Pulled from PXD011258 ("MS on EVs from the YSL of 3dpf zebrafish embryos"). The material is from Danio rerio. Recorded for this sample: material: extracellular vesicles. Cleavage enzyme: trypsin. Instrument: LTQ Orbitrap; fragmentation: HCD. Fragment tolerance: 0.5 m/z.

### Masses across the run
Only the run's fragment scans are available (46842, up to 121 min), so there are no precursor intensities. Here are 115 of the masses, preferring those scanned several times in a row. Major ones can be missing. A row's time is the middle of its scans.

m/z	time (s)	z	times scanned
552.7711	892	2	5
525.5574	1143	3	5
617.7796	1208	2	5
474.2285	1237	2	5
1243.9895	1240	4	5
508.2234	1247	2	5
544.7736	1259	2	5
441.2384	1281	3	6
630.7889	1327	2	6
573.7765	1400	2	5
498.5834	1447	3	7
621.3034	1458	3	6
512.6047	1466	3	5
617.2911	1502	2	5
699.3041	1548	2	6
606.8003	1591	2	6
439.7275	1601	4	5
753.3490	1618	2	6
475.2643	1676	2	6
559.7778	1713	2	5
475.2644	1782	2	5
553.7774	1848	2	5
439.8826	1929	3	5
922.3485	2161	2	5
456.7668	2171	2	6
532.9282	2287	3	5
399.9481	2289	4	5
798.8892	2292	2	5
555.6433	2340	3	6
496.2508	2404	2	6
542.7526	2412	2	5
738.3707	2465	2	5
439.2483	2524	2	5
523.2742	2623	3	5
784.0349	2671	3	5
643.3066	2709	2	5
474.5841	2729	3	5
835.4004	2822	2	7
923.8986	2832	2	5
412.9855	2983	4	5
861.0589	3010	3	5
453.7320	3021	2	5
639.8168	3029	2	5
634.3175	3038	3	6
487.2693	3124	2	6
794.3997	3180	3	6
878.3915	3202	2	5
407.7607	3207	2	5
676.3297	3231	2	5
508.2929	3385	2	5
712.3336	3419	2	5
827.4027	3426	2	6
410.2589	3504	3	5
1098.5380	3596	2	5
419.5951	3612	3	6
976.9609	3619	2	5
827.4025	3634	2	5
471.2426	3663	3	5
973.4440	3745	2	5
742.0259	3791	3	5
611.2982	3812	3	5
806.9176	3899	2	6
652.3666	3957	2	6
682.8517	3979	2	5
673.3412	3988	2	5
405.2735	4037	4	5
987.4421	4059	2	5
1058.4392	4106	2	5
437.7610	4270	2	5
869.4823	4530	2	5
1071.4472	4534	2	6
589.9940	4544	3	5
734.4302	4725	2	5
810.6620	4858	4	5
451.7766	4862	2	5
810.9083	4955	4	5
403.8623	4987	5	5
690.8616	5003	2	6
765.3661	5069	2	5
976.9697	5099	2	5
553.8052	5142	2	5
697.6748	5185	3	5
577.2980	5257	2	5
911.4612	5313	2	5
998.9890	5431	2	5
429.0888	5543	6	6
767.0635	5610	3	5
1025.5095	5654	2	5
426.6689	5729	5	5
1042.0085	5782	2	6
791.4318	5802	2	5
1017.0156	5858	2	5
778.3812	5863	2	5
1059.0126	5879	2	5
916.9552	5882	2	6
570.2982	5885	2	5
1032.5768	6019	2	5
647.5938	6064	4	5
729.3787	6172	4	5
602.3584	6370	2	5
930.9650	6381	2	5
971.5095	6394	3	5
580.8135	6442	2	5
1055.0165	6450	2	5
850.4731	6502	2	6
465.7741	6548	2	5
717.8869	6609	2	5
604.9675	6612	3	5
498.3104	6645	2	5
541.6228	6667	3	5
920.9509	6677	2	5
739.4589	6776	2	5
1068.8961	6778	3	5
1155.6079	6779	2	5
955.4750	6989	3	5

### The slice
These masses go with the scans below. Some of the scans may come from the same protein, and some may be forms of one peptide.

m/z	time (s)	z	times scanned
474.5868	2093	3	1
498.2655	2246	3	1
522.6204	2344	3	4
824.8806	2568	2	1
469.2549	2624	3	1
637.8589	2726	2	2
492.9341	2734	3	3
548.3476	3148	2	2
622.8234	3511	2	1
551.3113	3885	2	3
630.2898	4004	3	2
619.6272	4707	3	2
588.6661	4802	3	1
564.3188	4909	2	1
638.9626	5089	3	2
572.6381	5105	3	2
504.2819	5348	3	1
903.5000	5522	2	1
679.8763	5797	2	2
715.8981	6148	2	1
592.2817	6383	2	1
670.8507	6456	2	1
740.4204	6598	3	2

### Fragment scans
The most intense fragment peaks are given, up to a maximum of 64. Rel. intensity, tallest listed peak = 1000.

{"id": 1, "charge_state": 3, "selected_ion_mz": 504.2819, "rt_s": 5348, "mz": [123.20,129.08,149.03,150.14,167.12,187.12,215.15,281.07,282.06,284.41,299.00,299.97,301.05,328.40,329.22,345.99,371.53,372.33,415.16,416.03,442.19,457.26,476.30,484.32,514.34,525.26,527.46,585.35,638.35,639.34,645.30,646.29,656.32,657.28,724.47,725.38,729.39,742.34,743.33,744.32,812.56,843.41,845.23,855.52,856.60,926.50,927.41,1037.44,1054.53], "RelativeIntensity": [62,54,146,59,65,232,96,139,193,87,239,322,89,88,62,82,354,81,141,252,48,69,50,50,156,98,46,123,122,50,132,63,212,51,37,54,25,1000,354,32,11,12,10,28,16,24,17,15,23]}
Putative peptide: TIIEQALPMVNGPK, 99%
What each peak is: 129.08 (y1-H2O+) | 187.12 (a2+) | 215.15 (b2+) | 371.53 (y7++) | 415.16 (y4+) | 457.26 (b4+) | 514.34 (y5+) | 585.35 (b5+) | 638.35 (b6-H2O+) | 645.30 (y6+) | 646.29 (y6+ iso1) | 656.32 (b6+) | 657.28 (b6+ iso1) | 725.38 (y7-NH3+) | 742.34 (y7+) | 743.33 (y7+ iso1) | 855.52 (y8+) | 856.60 (y8+ iso1) | 926.50 (y9+) | 927.41 (y9+ iso1) | 1054.53 (y10+)

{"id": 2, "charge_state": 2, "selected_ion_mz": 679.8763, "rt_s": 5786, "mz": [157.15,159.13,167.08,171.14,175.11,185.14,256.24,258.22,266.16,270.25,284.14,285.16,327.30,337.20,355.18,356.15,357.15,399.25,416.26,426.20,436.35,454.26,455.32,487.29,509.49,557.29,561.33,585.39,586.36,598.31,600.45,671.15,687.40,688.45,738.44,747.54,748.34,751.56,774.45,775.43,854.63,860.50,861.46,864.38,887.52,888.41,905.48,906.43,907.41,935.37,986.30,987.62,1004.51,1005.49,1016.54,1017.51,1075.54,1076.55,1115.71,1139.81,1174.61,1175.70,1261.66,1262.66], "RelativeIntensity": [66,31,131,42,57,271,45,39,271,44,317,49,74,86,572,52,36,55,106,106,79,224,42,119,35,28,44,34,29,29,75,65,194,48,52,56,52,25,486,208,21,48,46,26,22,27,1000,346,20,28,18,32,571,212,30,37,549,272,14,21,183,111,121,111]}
Putative peptide: PSVAVMSSLAGALR, 99%
What each peak is: 167.08 (b2-H2O+) | 175.11 (y1+) | 185.14 (b2+) | 256.24 (a3+) | 266.16 (b3-H2O+) | 270.25 (y2-H2O+) | 284.14 (b3+) | 327.30 (a4+) | 337.20 (b4-H2O+) | 355.18 (b4+) | 356.15 (b4+ iso1) | 399.25 (y4-NH3+) | 416.26 (y4+) | 426.20 (a5+) | 436.35 (b5-H2O+) | 454.26 (b5+) | 455.32 (b5+ iso1) | 487.29 (y5+) | 557.29 (a6+) | 585.39 (b6+) | 600.45 (y6+) | 687.40 (y7+) | 688.45 (y7+ iso1) | 774.45 (y8+) | 775.43 (y8+ iso1) | 887.52 (y9-H2O+) | 888.41 (y9-NH3+) | 905.48 (y9+) | 906.43 (y9+ iso1) | 987.62 (y10-NH3+) | 1004.51 (y10+) | 1005.49 (y10+ iso1) | 1075.54 (y11+) | 1076.55 (y11+ iso1) | 1174.61 (y12+) | 1175.70 (y12+ iso1) | 1261.66 (y13+) | 1262.66 (y13+ iso1)

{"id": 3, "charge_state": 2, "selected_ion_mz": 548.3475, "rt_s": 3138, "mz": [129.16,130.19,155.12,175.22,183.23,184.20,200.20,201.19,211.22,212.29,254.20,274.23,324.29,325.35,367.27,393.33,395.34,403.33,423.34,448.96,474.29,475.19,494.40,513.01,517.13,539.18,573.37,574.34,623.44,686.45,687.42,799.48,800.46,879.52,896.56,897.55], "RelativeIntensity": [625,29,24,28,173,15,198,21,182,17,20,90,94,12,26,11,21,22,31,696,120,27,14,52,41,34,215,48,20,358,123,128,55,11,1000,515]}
Putative peptide: AKPLLVAEVR, 99%
What each peak is: 175.22 (y1+) | 183.23 (b2-NH3+) | 200.20 (b2+) | 274.23 (y2+) | 393.33 (b4-NH3+) | 403.33 (y3+) | 448.96 (y8++) | 474.29 (y4+) | 475.19 (y4+ iso1) | 513.01 (y9++) | 573.37 (y5+) | 574.34 (y5+ iso1) | 686.45 (y6+) | 687.42 (y6+ iso1) | 799.48 (y7+) | 800.46 (y7+ iso1) | 879.52 (y8-NH3+) | 896.56 (y8+) | 897.55 (y8+ iso1)

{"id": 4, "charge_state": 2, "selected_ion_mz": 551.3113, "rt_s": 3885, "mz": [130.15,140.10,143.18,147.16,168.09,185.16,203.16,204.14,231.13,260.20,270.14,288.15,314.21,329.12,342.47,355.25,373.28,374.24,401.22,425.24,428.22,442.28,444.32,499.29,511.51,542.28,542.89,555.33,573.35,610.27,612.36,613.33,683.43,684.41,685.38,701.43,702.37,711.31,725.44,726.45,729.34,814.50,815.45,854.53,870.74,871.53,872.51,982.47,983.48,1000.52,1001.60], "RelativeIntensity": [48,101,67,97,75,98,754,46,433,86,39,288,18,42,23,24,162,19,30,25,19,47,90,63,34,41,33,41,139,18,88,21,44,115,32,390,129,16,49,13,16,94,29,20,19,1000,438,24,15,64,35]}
Putative peptide: TEGIQEALLK, 99%
What each peak is: 130.15 (y1-NH3+) | 147.16 (y1+) | 203.16 (a2+) | 231.13 (b2+) | 260.20 (y2+) | 270.14 (b3-H2O+) | 288.15 (b3+) | 355.25 (y3-H2O+) | 373.28 (y3+) | 374.24 (y3+ iso1) | 401.22 (b4+) | 444.32 (y4+) | 542.28 (parent-H2O++) | 555.33 (y5-H2O+) | 573.35 (y5+) | 683.43 (y6-H2O+) | 684.41 (y6-NH3+) | 685.38 (y6-NH3+ iso1) | 701.43 (y6+) | 702.37 (y6+ iso1) | 711.31 (b7-H2O+) | 729.34 (b7+) | 814.50 (y7+) | 815.45 (y7+ iso1) | 854.53 (y8-NH3+) | 871.53 (y8+) | 872.51 (y8+ iso1) | 982.47 (y9-H2O+) | 1000.52 (y9+) | 1001.60 (y9+ iso1)

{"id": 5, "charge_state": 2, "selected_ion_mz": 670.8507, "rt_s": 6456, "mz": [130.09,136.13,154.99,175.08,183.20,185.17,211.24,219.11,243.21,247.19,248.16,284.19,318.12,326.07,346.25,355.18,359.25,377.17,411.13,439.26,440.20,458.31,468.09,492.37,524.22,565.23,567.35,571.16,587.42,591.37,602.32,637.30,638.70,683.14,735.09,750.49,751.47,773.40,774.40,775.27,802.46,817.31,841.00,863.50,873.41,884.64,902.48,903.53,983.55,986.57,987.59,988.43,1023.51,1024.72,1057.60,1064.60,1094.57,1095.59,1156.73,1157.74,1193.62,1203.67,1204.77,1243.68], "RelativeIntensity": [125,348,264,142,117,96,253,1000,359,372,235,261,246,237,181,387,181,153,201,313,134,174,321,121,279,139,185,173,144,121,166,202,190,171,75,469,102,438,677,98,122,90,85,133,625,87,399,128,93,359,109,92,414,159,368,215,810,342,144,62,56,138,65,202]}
Putative peptide: M(ox)VAC(cam)ILLFETK, 99%
What each peak is: 130.09 (y1-NH3+) | 219.11 (a2+) | 247.19 (b2+) | 248.16 (y2+) | 318.12 (b3+) | 359.25 (y3-H2O+) | 377.17 (y3+) | 524.22 (y4+) | 591.37 (b5+) | 637.30 (y5+) | 750.49 (y6+) | 751.47 (y6+ iso1) | 817.31 (b7+) | 863.50 (y7+) | 1023.51 (y8+) | 1094.57 (y9+) | 1095.59 (y9+ iso1) | 1193.62 (y10+)

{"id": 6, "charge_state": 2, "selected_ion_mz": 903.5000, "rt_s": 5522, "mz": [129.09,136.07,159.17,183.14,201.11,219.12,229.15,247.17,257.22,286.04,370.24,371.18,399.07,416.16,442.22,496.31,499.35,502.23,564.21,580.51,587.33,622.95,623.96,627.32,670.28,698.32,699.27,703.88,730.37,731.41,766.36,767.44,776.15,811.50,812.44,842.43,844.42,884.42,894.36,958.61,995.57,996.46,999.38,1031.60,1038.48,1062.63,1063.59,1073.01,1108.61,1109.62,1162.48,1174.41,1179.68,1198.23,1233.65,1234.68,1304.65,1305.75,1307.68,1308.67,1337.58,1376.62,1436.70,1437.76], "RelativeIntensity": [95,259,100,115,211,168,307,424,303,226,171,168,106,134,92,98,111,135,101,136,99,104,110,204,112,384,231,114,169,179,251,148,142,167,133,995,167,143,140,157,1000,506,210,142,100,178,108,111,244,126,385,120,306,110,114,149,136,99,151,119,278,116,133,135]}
Putative peptide: (ac)-TIIEQALPMVNGPKPR, 40%
What each peak is: 229.15 (a2+) | 257.22 (b2+) | 370.24 (b3+) | 499.35 (b4+) | 627.32 (b5+) | 698.32 (b6+) | 767.44 (y7+) | 811.50 (b7+) | 894.36 (parent-H2O++) | 995.57 (y9+) | 996.46 (y9+ iso1) | 1108.61 (y10+) | 1109.62 (y10+ iso1) | 1179.68 (y11+) | 1234.68 (b11-H2O+) | 1307.68 (y12+) | 1308.67 (y12+ iso1) | 1436.70 (y13+) | 1437.76 (y13+ iso1)

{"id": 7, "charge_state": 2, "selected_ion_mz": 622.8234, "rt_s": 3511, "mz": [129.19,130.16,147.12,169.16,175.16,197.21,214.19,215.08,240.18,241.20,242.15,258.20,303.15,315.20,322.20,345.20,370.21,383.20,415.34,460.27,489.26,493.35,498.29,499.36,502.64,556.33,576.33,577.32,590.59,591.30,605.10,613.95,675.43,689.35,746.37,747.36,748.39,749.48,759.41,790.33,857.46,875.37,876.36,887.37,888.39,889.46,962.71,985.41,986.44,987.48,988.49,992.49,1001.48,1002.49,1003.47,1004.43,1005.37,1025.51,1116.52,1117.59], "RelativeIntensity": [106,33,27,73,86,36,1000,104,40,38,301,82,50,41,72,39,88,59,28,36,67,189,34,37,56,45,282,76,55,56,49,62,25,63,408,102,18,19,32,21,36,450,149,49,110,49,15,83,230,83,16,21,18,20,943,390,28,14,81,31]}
Putative peptide: (cam)-ALQEGISWQR, 85%
What each peak is: 129.19 (b1+) | 175.16 (y1+) | 214.19 (a2+) | 242.15 (b2+) | 303.15 (y2+) | 345.20 (y5++) | 370.21 (b3+) | 489.26 (y3+) | 493.35 (y8-H2O++) | 499.36 (b4+) | 556.33 (b5+) | 576.33 (y4+) | 577.32 (y4+ iso1) | 613.95 (parent-H2O++) | 689.35 (y5+) | 746.37 (y6+) | 747.36 (y6+ iso1) | 857.46 (y7-H2O+) | 875.37 (y7+) | 876.36 (y7+ iso1) | 985.41 (y8-H2O+) | 986.44 (y8-NH3+) | 987.48 (y8-NH3+ iso1) | 1003.47 (y8+) | 1004.43 (y8+ iso1) | 1116.52 (y9+) | 1117.59 (y9+ iso1)

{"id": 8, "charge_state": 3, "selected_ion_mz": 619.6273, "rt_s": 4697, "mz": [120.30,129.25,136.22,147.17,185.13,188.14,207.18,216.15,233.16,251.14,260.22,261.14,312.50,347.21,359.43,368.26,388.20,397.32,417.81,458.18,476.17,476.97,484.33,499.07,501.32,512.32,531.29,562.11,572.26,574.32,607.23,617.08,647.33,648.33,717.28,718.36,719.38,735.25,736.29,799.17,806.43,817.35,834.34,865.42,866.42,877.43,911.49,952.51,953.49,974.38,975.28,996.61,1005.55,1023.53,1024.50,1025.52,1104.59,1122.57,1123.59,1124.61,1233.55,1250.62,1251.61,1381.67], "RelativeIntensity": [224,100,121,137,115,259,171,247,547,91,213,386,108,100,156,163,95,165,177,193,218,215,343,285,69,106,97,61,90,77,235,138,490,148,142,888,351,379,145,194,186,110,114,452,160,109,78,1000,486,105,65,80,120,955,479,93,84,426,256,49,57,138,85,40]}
Putative peptide: METNMQVASFAYSHIK, 99%
What each peak is: 147.17 (y1+) | 233.16 (a2+) | 260.22 (y2+) | 261.14 (b2+) | 368.26 (b6++) | 397.32 (y3+) | 417.81 (y11+++ or b7++) | 458.18 (b4-H2O+) | 476.17 (b4+) | 484.33 (y4+) | 512.32 (y9++) | 562.11 (y10++) | 607.23 (b5+) | 647.33 (y5+) | 648.33 (y5+ iso1) | 717.28 (b6-H2O+) | 718.36 (y6+) | 719.38 (y6+ iso1) | 735.25 (b6+) | 736.29 (b6+ iso1) | 799.17 (y14++ or b14++) | 817.35 (b7-NH3+) | 834.34 (b7+) | 865.42 (y7+) | 866.42 (y7+ iso1) | 952.51 (y8+) | 953.49 (y8+ iso1) | 974.38 (b9-H2O+) | 975.28 (b9-H2O+ iso1) | 1005.55 (y9-H2O+) | 1023.53 (y9+) | 1024.50 (y9+ iso1) | 1104.59 (y10-H2O+) | 1122.57 (y10+) | 1123.59 (y10+ iso1) | 1233.55 (y11-NH3+) | 1250.62 (y11+) | 1251.61 (y11+ iso1) | 1381.67 (y12+)

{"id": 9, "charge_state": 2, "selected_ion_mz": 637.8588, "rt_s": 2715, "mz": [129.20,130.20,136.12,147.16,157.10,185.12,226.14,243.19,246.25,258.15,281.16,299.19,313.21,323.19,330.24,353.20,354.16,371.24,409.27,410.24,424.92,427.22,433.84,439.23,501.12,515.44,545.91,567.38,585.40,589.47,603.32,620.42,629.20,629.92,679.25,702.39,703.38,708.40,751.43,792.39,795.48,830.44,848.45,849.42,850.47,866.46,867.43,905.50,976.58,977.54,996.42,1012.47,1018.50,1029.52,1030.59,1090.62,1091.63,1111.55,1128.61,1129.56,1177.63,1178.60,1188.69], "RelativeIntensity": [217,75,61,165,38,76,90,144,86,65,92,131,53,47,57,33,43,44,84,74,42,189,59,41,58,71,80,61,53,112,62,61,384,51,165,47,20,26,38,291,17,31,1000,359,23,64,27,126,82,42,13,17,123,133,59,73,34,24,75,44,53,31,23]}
Putative peptide: PSNKPLASAYVK, 99%
What each peak is: 129.20 (y1-H2O+) | 136.12 (Y immonium) | 147.16 (y1+) | 157.10 (a2+) | 185.12 (b2+) | 246.25 (y2+) | 281.16 (b3-H2O+) | 299.19 (b3+) | 409.27 (y3+ or b4-H2O+) | 427.22 (b4+) | 545.91 (y10++) | 567.38 (y5+) | 589.47 (y11++) | 629.20 (parent-H2O++) | 708.40 (b7+) | 751.43 (y7+) | 795.48 (b8+) | 830.44 (y8-H2O+) | 848.45 (y8+) | 849.42 (y8+ iso1) | 866.46 (b9+) | 867.43 (b9+ iso1) | 976.58 (y9+) | 977.54 (y9+ iso1) | 1012.47 (b10-NH3+) | 1029.52 (b10+) | 1030.59 (b10+ iso1) | 1090.62 (y10+) | 1091.63 (y10+ iso1) | 1111.55 (b11-NH3+) | 1128.61 (b11+) | 1129.56 (b11+ iso1) | 1177.63 (y11+) | 1178.60 (y11+ iso1)

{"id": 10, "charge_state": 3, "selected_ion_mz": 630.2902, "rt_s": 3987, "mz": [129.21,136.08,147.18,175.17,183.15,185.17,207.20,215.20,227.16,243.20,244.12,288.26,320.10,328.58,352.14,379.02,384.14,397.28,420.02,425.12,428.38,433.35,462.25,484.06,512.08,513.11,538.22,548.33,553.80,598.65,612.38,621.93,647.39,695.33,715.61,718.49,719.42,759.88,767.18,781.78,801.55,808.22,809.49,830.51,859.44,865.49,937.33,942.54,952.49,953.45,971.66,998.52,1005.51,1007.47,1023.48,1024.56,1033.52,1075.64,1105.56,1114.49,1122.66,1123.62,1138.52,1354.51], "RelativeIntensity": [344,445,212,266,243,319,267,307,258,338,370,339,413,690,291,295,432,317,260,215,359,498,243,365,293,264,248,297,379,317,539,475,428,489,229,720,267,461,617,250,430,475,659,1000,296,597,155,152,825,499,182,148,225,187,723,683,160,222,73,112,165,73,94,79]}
Compared with scan 8, this peptide measures about 31.99 Da heavier. Recurring here: that scan's y3+, y4+, y5+, y6+, y7+, y8+, y9+ and y10+. Shifted by that mass: scan 8's b6+ to 767.18.
Putative peptide: M(ox)ETNM(ox)QVASFAYSHIK, 99%
What each peak is: 129.21 (y1-H2O+) | 136.08 (Y immonium) | 147.18 (y1+) | 397.28 (y3+) | 433.35 (y7++) | 484.06 (y4+) | 621.93 (b11++) | 647.39 (y5+) | 718.49 (y6+) | 719.42 (y6+ iso1) | 767.18 (b6+) | 865.49 (y7+) | 937.33 (b8+) | 952.49 (y8+) | 953.45 (y8+ iso1) | 1005.51 (y9-H2O+) | 1023.48 (y9+) | 1105.56 (y10-NH3+) | 1122.66 (y10+) | 1123.62 (y10+ iso1)

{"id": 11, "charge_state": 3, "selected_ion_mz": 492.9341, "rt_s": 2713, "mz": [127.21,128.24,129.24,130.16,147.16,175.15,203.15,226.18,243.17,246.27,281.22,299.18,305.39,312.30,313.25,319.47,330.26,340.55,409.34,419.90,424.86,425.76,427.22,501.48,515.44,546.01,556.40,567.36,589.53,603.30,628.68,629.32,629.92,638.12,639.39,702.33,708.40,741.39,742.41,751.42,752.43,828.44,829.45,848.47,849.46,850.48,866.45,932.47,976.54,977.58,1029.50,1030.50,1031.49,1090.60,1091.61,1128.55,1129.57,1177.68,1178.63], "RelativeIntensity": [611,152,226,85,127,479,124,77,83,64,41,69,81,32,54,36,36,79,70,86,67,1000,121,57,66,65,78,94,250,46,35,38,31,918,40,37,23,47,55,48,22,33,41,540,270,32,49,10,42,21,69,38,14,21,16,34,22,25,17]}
Against scan 9, this peptide measures about 202.08 Da heavier. Recurring here: scan 9's y5+, y7+, y8+, y9+, y10+, y10++, y11+ and y11++. Moved by the same mass: scan 9's b4+ to 629.32 (b6+ here).
Putative peptide: AMPSNKPLASAYVK, 99%
What each peak is: 129.24 (y1-H2O+) | 147.16 (y1+) | 175.15 (a2+) | 203.15 (b2+) | 246.27 (y2+) | 409.34 (y3+) | 424.86 (y8++) | 425.76 (y12+++) | 546.01 (y10++) | 567.36 (y5+) | 589.53 (y11++) | 629.32 (b6+) | 638.12 (y12++) | 708.40 (b7-H2O+) | 751.42 (y7+) | 752.43 (y7+ iso1) | 848.47 (y8+) | 849.46 (y8+ iso1) | 976.54 (y9+) | 977.58 (y9+ iso1) | 1090.60 (y10+) | 1091.61 (y10+ iso1) | 1177.68 (y11+) | 1178.63 (y11+ iso1)

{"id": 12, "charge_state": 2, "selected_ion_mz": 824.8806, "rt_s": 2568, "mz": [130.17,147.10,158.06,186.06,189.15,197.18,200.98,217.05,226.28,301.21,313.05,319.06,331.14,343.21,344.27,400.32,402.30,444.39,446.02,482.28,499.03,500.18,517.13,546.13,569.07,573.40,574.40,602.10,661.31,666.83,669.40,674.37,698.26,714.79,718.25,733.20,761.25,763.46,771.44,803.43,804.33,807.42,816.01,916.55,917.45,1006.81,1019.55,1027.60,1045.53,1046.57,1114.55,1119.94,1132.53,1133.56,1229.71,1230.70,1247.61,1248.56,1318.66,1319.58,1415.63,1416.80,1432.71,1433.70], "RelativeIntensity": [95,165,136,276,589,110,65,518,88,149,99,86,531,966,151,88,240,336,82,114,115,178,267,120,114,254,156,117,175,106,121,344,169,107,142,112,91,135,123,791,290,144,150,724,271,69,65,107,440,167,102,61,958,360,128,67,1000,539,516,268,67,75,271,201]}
Putative peptide: SENADSEIETETPVK, 99%
What each peak is: 130.17 (y1-NH3+) | 147.10 (y1+) | 189.15 (a2+) | 217.05 (b2+) | 313.05 (b3-H2O+) | 331.14 (b3+) | 343.21 (y3+) | 402.30 (b4+ or y7++) | 444.39 (y4+) | 500.18 (b5-NH3+) | 517.13 (b5+) | 573.40 (y5+) | 674.37 (y6+) | 733.20 (b7+) | 803.43 (y7+) | 804.33 (y7+ iso1) | 816.01 (parent-H2O++) | 916.55 (y8+) | 917.45 (y8+ iso1) | 1027.60 (y9-H2O+) | 1045.53 (y9+) | 1046.57 (y9+ iso1) | 1114.55 (y10-H2O+) | 1132.53 (y10+) | 1133.56 (y10+ iso1) | 1247.61 (y11+) | 1248.56 (y11+ iso1) | 1318.66 (y12+) | 1319.58 (y12+ iso1) | 1415.63 (y13-NH3+) | 1432.71 (y13+) | 1433.70 (y13+ iso1)

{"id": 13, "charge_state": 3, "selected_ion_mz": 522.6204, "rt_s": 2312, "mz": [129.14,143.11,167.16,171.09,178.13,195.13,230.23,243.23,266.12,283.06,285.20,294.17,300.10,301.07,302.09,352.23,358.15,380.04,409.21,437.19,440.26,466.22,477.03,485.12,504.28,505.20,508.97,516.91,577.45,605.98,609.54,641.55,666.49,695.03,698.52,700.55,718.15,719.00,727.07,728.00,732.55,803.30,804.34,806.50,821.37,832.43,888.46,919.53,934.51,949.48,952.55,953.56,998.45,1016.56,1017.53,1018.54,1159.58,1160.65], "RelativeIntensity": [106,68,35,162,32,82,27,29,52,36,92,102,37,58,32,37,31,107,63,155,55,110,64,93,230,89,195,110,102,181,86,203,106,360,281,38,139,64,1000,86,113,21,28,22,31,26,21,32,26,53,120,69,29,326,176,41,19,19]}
Putative peptide: LGNAGHPSSLKPIM(ox)K, 99%
What each peak is: 129.14 (y1-H2O+) | 143.11 (a2+) | 171.09 (b2+) | 285.20 (b3+) | 294.17 (y2+) | 466.22 (y13+++) | 485.12 (y14+++) | 504.28 (y4+) | 505.20 (y4+ iso1) | 508.97 (y9++) | 516.91 (parent-H2O+++) | 577.45 (y10++) | 605.98 (y11++) | 641.55 (y12++) | 698.52 (y13++) | 727.07 (y14++) | 803.30 (b9-H2O+) | 804.34 (b9-NH3+) | 821.37 (b9+) | 832.43 (y7+) | 919.53 (y8+) | 934.51 (b10+) | 1016.56 (y9+) | 1017.53 (y9+ iso1) | 1159.58 (b12+)

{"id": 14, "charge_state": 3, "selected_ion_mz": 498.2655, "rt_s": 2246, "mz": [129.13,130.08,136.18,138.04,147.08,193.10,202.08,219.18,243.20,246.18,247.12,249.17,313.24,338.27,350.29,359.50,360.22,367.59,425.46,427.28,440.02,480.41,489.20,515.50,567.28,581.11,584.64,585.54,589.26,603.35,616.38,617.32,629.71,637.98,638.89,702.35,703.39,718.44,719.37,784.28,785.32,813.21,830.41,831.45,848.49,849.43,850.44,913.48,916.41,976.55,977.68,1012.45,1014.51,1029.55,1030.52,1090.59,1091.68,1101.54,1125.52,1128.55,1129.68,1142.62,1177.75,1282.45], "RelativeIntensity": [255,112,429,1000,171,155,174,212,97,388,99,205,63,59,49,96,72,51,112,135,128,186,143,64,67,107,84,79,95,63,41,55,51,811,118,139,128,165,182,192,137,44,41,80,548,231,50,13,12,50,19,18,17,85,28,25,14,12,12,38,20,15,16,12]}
Relative to scan 11, this peptide measures about 15.99 Da heavier. Shared peaks include scan 11's y2+, y5+, y8+, y9+, y10+, y11+, y11++ and y12++. Moved by the same mass: that scan's b2+ to 219.18.
Putative peptide: AM(ox)PSNKPLASAYVK, 99%
What each peak is: 129.13 (y1-H2O+) | 136.18 (Y immonium) | 147.08 (y1+) | 202.08 (b4++ or b2-NH3+) | 219.18 (b2+) | 246.18 (y2+) | 480.41 (y4+) | 489.20 (y9++ or a5+) | 567.28 (y5+) | 589.26 (y11++) | 617.32 (a6+) | 637.98 (y12++) | 702.35 (y13-H2O++) | 830.41 (y8-H2O+) | 831.45 (y8-NH3+) | 848.49 (y8+) | 849.43 (y8+ iso1) | 976.55 (y9+) | 977.68 (y9+ iso1) | 1090.59 (y10+) | 1091.68 (y10+ iso1) | 1177.75 (y11+)

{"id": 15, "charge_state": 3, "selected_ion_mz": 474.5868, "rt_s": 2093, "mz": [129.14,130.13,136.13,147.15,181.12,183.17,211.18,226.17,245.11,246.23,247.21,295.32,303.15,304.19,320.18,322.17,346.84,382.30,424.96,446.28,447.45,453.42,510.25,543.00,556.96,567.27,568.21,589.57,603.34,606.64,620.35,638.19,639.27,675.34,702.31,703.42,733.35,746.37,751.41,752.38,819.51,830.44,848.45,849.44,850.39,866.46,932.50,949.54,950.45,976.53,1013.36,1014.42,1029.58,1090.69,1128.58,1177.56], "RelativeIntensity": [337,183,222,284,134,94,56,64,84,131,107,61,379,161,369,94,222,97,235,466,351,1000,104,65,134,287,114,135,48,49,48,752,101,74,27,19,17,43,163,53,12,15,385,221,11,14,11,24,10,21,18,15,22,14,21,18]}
Compared with scan 14, this peptide measures about 71.04 Da lighter. Shared peaks include scan 14's y1+, y2+, y5+, y8+, y9+, y10+, y11+ and y11++.
Putative peptide: M(ox)PSNKPLASAYVK, 90%; or MP(ox)SNKPLASAYVK, 5%
Positional isomers that this scan does not fully resolve.
What each peak is for the first candidate: 129.14 (y1-H2O+) | 136.13 (Y immonium) | 147.15 (y1+) | 245.11 (b2+) | 246.23 (y2+) | 424.96 (y8++) | 446.28 (b4+) | 567.27 (y5+) | 568.21 (y5+ iso1) | 589.57 (y11++) | 620.35 (y6-H2O+) | 751.41 (y7+) | 752.38 (y7+ iso1) | 848.45 (y8+) | 849.44 (y8+ iso1) | 976.53 (y9+) | 1090.69 (y10+) | 1177.56 (y11+)

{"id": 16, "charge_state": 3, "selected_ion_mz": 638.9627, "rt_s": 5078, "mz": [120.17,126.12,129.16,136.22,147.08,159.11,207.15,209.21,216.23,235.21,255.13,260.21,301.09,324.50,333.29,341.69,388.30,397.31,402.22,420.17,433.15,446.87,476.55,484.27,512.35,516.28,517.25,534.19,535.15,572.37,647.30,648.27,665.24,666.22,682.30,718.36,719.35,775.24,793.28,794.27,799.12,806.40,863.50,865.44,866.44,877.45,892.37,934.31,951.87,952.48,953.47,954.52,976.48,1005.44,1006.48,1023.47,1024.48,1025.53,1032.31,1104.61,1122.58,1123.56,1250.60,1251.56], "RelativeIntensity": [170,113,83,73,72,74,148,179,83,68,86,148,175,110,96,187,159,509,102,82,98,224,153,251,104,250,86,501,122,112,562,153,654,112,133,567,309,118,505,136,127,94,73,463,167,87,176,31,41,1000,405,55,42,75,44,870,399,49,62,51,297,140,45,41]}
Compared with scan 10, the neutral mass is about 26.02 Da heavier. Recurring here: scan 10's y4+, y5+, y6+, y7+, y7++, y8+, y9+ and y10+. Shifted by that mass: that scan's b6+ to 793.28.
Putative peptide: (ac)-M(ox)ETNMQVASFAYSHIK, 85%
What each peak is: 120.17 (F immonium) | 129.16 (y1-H2O+) | 136.22 (Y immonium) | 147.08 (y1+) | 260.21 (y2+) | 301.09 (b2-H2O+) | 333.29 (b5++) | 397.31 (y3+) | 402.22 (b3-H2O+) | 420.17 (b3+) | 433.15 (y7++) | 446.87 (b7++) | 476.55 (y8++) | 484.27 (y4+) | 512.35 (y9++) | 534.19 (b4+) | 535.15 (b4+ iso1) | 647.30 (y5+) | 648.27 (y5+ iso1) | 665.24 (b5+) | 666.22 (b5+ iso1) | 682.30 (y12-H2O++) | 718.36 (y6+) | 719.35 (y6+ iso1) | 775.24 (b6-H2O+) | 793.28 (b6+) | 794.27 (b6+ iso1) | 799.12 (y14++) | 863.50 (y15++) | 865.44 (y7+) | 866.44 (y7+ iso1) | 892.37 (b7+) | 952.48 (y8+) | 953.47 (y8+ iso1) | 1005.44 (y9-H2O+) | 1023.47 (y9+) | 1024.48 (y9+ iso1) | 1032.31 (b9-H2O+) | 1104.61 (y10-H2O+) | 1122.58 (y10+) | 1123.56 (y10+ iso1) | 1250.60 (y11+) | 1251.56 (y11+ iso1)

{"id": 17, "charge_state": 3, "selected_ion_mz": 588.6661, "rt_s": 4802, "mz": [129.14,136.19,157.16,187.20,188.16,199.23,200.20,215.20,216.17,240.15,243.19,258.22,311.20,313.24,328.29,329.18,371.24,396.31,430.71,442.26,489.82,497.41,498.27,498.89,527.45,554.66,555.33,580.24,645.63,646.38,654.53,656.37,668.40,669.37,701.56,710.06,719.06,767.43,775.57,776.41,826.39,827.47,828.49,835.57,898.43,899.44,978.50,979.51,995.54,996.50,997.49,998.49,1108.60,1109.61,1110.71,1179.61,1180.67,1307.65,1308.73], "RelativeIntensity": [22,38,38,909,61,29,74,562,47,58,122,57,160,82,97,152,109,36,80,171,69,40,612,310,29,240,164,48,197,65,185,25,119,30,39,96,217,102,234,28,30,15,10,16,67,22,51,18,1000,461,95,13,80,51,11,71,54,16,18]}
Relative to scan 1, this peptide measures about 253.15 Da heavier. The peaks in common include that scan's b2+ and b6+. Shifted by that mass, divided by the ion's charge: scan 1's y4+ to 668.40 (y6+ here), y5+ to 767.43 (y7+ here), y6+ to 898.43 (y8+ here), y7+ to 995.54 (y9+ here), y7++ to 498.27 (y9++ here).
Putative peptide: TIIEQALPMVNGPKPR, 99%
What each peak is: 157.16 (y1-H2O+) | 187.20 (a2+) | 215.20 (b2+) | 311.20 (b3-NH3+) | 328.29 (b3+) | 329.18 (b6++) | 497.41 (y4+) | 498.27 (y9++) | 654.53 (y12++) | 656.37 (b6+) | 668.40 (y6+) | 669.37 (y6+ iso1) | 710.06 (y13-H2O++) | 719.06 (y13++) | 767.43 (y7+) | 775.57 (y14++) | 898.43 (y8+) | 899.44 (y8+ iso1) | 978.50 (y9-NH3+) | 995.54 (y9+) | 996.50 (y9+ iso1) | 1108.60 (y10+) | 1109.61 (y10+ iso1) | 1179.61 (y11+) | 1180.67 (y11+ iso1) | 1307.65 (y12+)

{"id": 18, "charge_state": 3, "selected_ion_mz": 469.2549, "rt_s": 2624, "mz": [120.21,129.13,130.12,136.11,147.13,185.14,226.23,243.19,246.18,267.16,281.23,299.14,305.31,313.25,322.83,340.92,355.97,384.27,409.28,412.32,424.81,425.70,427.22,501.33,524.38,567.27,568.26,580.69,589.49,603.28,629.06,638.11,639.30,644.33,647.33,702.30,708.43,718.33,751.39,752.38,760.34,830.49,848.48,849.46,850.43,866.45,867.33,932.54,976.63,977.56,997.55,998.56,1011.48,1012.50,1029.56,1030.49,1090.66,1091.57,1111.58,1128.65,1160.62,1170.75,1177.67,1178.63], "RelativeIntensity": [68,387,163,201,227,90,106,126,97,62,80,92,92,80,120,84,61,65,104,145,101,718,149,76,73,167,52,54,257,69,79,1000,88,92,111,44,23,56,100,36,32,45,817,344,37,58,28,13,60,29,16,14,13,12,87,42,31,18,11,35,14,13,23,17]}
Against scan 15, the neutral mass is about 16.00 Da lighter. Shared peaks include scan 15's y5+, y7+, y8+, y8++, y9+, y10+, y11+ and y11++.
Putative peptide: MPSNKPLASAYVK, 99%
What each peak is: 129.13 (y1-H2O+) | 136.11 (Y immonium) | 147.13 (y1+) | 246.18 (y2+) | 299.14 (b3-NH3+) | 409.28 (y3+) | 424.81 (y8++) | 425.70 (y12+++) | 567.27 (y5+) | 568.26 (y5+ iso1) | 589.49 (y11++) | 638.11 (y12++) | 751.39 (y7+) | 752.38 (y7+ iso1) | 830.49 (y8-H2O+) | 848.48 (y8+) | 849.46 (y8+ iso1) | 976.63 (y9+) | 977.56 (y9+ iso1) | 997.55 (b10+) | 1090.66 (y10+) | 1091.57 (y10+ iso1) | 1160.62 (b11+) | 1177.67 (y11+) | 1178.63 (y11+ iso1)

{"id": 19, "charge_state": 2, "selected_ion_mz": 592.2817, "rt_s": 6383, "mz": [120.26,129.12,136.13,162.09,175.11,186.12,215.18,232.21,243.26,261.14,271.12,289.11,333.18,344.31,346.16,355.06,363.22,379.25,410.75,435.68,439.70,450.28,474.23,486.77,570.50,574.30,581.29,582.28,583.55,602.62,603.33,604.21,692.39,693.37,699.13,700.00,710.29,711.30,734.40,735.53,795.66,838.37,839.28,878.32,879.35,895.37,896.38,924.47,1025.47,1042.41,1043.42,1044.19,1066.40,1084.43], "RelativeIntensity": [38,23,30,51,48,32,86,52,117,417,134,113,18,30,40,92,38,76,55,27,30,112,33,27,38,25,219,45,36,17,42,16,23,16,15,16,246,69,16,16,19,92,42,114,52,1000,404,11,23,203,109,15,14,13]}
Putative peptide: (ac)-VFGQEMAFGR, 85%
What each peak is: 175.11 (y1+) | 215.18 (y2-NH3+) | 232.21 (y2+) | 261.14 (a2+) | 271.12 (b2-H2O+) | 289.11 (b2+) | 346.16 (b3+) | 379.25 (y3+) | 410.75 (y7-H2O++) | 450.28 (y4+) | 474.23 (b4+) | 581.29 (y5+) | 582.28 (y5+ iso1) | 603.33 (b5+) | 604.21 (b5+ iso1) | 692.39 (y6-H2O+) | 710.29 (y6+) | 711.30 (y6+ iso1) | 734.40 (b6+) | 838.37 (y7+) | 839.28 (y7+ iso1) | 878.32 (y8-NH3+) | 879.35 (y8-NH3+ iso1) | 895.37 (y8+) | 896.38 (y8+ iso1) | 1025.47 (y9-NH3+) | 1042.41 (y9+) | 1043.42 (y9+ iso1)

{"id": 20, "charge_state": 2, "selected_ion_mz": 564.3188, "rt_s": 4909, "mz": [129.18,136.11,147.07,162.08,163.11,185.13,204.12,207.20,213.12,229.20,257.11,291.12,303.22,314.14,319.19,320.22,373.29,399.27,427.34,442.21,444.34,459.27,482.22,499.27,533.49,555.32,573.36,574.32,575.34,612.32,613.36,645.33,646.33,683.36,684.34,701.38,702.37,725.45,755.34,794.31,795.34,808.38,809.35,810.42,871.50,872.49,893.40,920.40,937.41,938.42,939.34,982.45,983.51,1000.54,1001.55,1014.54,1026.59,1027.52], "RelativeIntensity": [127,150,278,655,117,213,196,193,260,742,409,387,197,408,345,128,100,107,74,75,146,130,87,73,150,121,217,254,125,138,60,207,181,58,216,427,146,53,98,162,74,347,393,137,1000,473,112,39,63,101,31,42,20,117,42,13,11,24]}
Against scan 4, the neutral mass is about 26.02 Da heavier. The peaks in common include that scan's y1+, y3+, y4+, y5+, y6+, y8+ and y9+. Moved by the same mass: that scan's b2+ to 257.11, b3+ to 314.14, b7+ to 755.34.
Putative peptide: (+26)-TEGIQEALLK, 90%
What each peak is: 129.18 (y1-H2O+) | 147.07 (y1+) | 229.20 (a2+) | 257.11 (b2+) | 314.14 (b3+) | 373.29 (y3+) | 399.27 (a4+) | 444.34 (y4+) | 573.36 (y5+) | 683.36 (y6-H2O+) | 684.34 (b6+) | 701.38 (y6+) | 702.37 (y6+ iso1) | 755.34 (b7+) | 871.50 (y8+) | 872.49 (y8+ iso1) | 982.45 (y9-H2O+) | 1000.54 (y9+) | 1001.55 (y9+ iso1)

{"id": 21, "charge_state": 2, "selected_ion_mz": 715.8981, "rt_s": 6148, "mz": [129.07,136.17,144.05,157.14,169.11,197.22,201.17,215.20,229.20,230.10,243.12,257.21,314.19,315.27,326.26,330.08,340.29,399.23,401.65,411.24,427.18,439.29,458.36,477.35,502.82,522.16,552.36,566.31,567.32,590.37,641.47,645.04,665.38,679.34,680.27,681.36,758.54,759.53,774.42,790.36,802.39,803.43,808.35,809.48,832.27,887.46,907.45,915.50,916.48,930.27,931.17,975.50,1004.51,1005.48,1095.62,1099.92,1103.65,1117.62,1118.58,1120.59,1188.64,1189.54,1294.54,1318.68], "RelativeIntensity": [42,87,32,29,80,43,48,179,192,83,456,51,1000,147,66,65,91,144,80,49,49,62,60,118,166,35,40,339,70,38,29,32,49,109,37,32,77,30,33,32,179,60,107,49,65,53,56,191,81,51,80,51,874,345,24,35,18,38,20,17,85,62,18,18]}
Putative peptide: IEALPVELPEHIA, 99%
What each peak is: 215.20 (a2+) | 243.12 (b2+) | 314.19 (b3+) | 340.29 (y3+ or y6++) | 399.23 (a4+) | 427.18 (b4+) | 502.82 (y9++) | 566.31 (y5+) | 567.32 (y5+ iso1) | 679.34 (y6+) | 680.27 (y6+ iso1) | 790.36 (y7-H2O+) | 808.35 (y7+) | 809.48 (y7+ iso1) | 907.45 (y8+) | 1004.51 (y9+) | 1005.48 (y9+ iso1) | 1117.62 (y10+) | 1118.58 (y10+ iso1) | 1188.64 (y11+) | 1189.54 (y11+ iso1)

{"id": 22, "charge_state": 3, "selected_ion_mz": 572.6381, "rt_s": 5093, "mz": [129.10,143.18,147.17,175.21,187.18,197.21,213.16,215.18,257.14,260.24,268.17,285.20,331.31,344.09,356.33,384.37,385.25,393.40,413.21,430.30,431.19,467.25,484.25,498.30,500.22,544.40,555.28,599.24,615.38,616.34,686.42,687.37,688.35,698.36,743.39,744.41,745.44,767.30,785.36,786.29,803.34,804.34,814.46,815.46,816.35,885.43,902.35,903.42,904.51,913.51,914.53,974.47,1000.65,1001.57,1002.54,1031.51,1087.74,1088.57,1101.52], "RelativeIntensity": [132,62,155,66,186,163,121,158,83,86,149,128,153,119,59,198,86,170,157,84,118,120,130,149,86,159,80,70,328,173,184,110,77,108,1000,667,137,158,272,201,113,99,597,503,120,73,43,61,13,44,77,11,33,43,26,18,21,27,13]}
Putative peptide: ITAPDMSSVAGAANVAIK, 90%; or ITAPDM(ox)ASVAGAANVAIK, 10%
The fragments do not clearly separate these candidates.
What each peak is for the first candidate: 129.10 (y1-H2O+) | 147.17 (y1+) | 187.18 (a2+) | 197.21 (b2-H2O+) | 215.18 (b2+) | 260.24 (y2+) | 268.17 (b3-H2O+) | 331.31 (y3+) | 430.30 (y4+) | 498.30 (b5+) | 544.40 (y5+) | 615.38 (y6+) | 616.34 (y6+ iso1) | 686.42 (y7+) | 698.36 (b7-H2O+) | 743.39 (y8+) | 785.36 (b8-H2O+ or b17++) | 803.34 (b8+) | 814.46 (y9+) | 902.35 (b9+) | 913.51 (y10+) | 1000.65 (y11+) | 1087.74 (y12+) | 1101.52 (b12+)

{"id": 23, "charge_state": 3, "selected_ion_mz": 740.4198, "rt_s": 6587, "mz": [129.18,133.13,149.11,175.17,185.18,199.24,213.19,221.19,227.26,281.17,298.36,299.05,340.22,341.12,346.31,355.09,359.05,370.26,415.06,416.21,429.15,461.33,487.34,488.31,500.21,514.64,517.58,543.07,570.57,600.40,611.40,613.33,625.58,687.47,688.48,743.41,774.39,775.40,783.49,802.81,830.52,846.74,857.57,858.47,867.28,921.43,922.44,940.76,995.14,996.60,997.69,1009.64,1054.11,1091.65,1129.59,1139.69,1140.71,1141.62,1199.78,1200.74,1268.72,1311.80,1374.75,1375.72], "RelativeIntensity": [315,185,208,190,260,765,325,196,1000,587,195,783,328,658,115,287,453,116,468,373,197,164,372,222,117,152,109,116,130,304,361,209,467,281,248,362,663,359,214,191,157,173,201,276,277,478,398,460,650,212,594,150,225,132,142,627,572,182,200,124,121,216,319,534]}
Against scan 2, the neutral mass is about 860.50 Da heavier. Recurring here: scan 2's y1+, y4+, y7+ and y8+.
Putative peptide: ILLFETKPSVAVM(ox)SSLAGALR, 99%
What each peak is: 175.17 (y1+) | 199.24 (a2+) | 227.26 (b2+) | 340.22 (b3+) | 341.12 (y3-H2O+) | 416.21 (y4+) | 461.33 (y9++) | 487.34 (b4+ or y5+) | 600.40 (y6+ or b11++) | 687.47 (y7+) | 774.39 (y8+) | 775.40 (y8+ iso1) | 802.81 (y16++) | 867.28 (y17++ or b16++) | 921.43 (y9+) | 940.76 (y18++) | 1091.65 (y11+) | 1199.78 (b11+) | 1200.74 (b11+ iso1) | 1374.75 (y14+)

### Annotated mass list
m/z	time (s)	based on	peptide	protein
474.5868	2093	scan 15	M(ox)PSNKPLASAYVK (site uncertain)	vtg2
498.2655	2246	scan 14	AM(ox)PSNKPLASAYVK	vtg2
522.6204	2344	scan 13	LGNAGHPSSLKPIM(ox)K	vtg2
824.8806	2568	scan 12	SENADSEIETETPVK	vtg2
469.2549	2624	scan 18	MPSNKPLASAYVK	vtg2
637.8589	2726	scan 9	PSNKPLASAYVK	vtg2
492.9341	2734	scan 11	AMPSNKPLASAYVK	vtg2
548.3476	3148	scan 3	AKPLLVAEVR	vtg2
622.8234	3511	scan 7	(cam)-ALQEGISWQR	vtg2
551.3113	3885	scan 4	TEGIQEALLK	vtg2
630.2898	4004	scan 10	M(ox)ETNM(ox)QVASFAYSHIK	vtg2
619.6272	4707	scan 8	METNMQVASFAYSHIK	vtg2
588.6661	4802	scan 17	TIIEQALPMVNGPKPR	vtg2
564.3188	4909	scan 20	(+26)-TEGIQEALLK	vtg2
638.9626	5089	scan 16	(ac)-M(ox)ETNMQVASFAYSHIK	vtg2
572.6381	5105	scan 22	ITAPDMSSVAGAANVAIK	vtg2
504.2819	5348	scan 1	TIIEQALPMVNGPK	vtg2
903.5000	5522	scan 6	(ac)-TIIEQALPMVNGPKPR (only a guess)	vtg2, if the peptide is right
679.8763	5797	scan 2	PSVAVMSSLAGALR	vtg2
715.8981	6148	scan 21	IEALPVELPEHIA	vtg2
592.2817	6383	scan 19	(ac)-VFGQEMAFGR	vtg2
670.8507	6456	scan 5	M(ox)VAC(cam)ILLFETK	vtg2
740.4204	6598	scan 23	ILLFETKPSVAVM(ox)SSLAGALR	vtg2

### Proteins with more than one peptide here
- Scans 1, 2, 3, 4, 5, 7, 8, 9, 10, 11, 12, 13, 14, 15, 16, 17, 18, 19, 20, 21, 22 and 23: 17 peptides of Vitellogenin 2 (vtg2, Q1MTC4). These scans cover residues 484-498, 552-592, 597-614, 684-693, 719-742, 746-761, 770-789, 897-909 and 949-963 of its 1631 residues. Scan 6 may belong here too.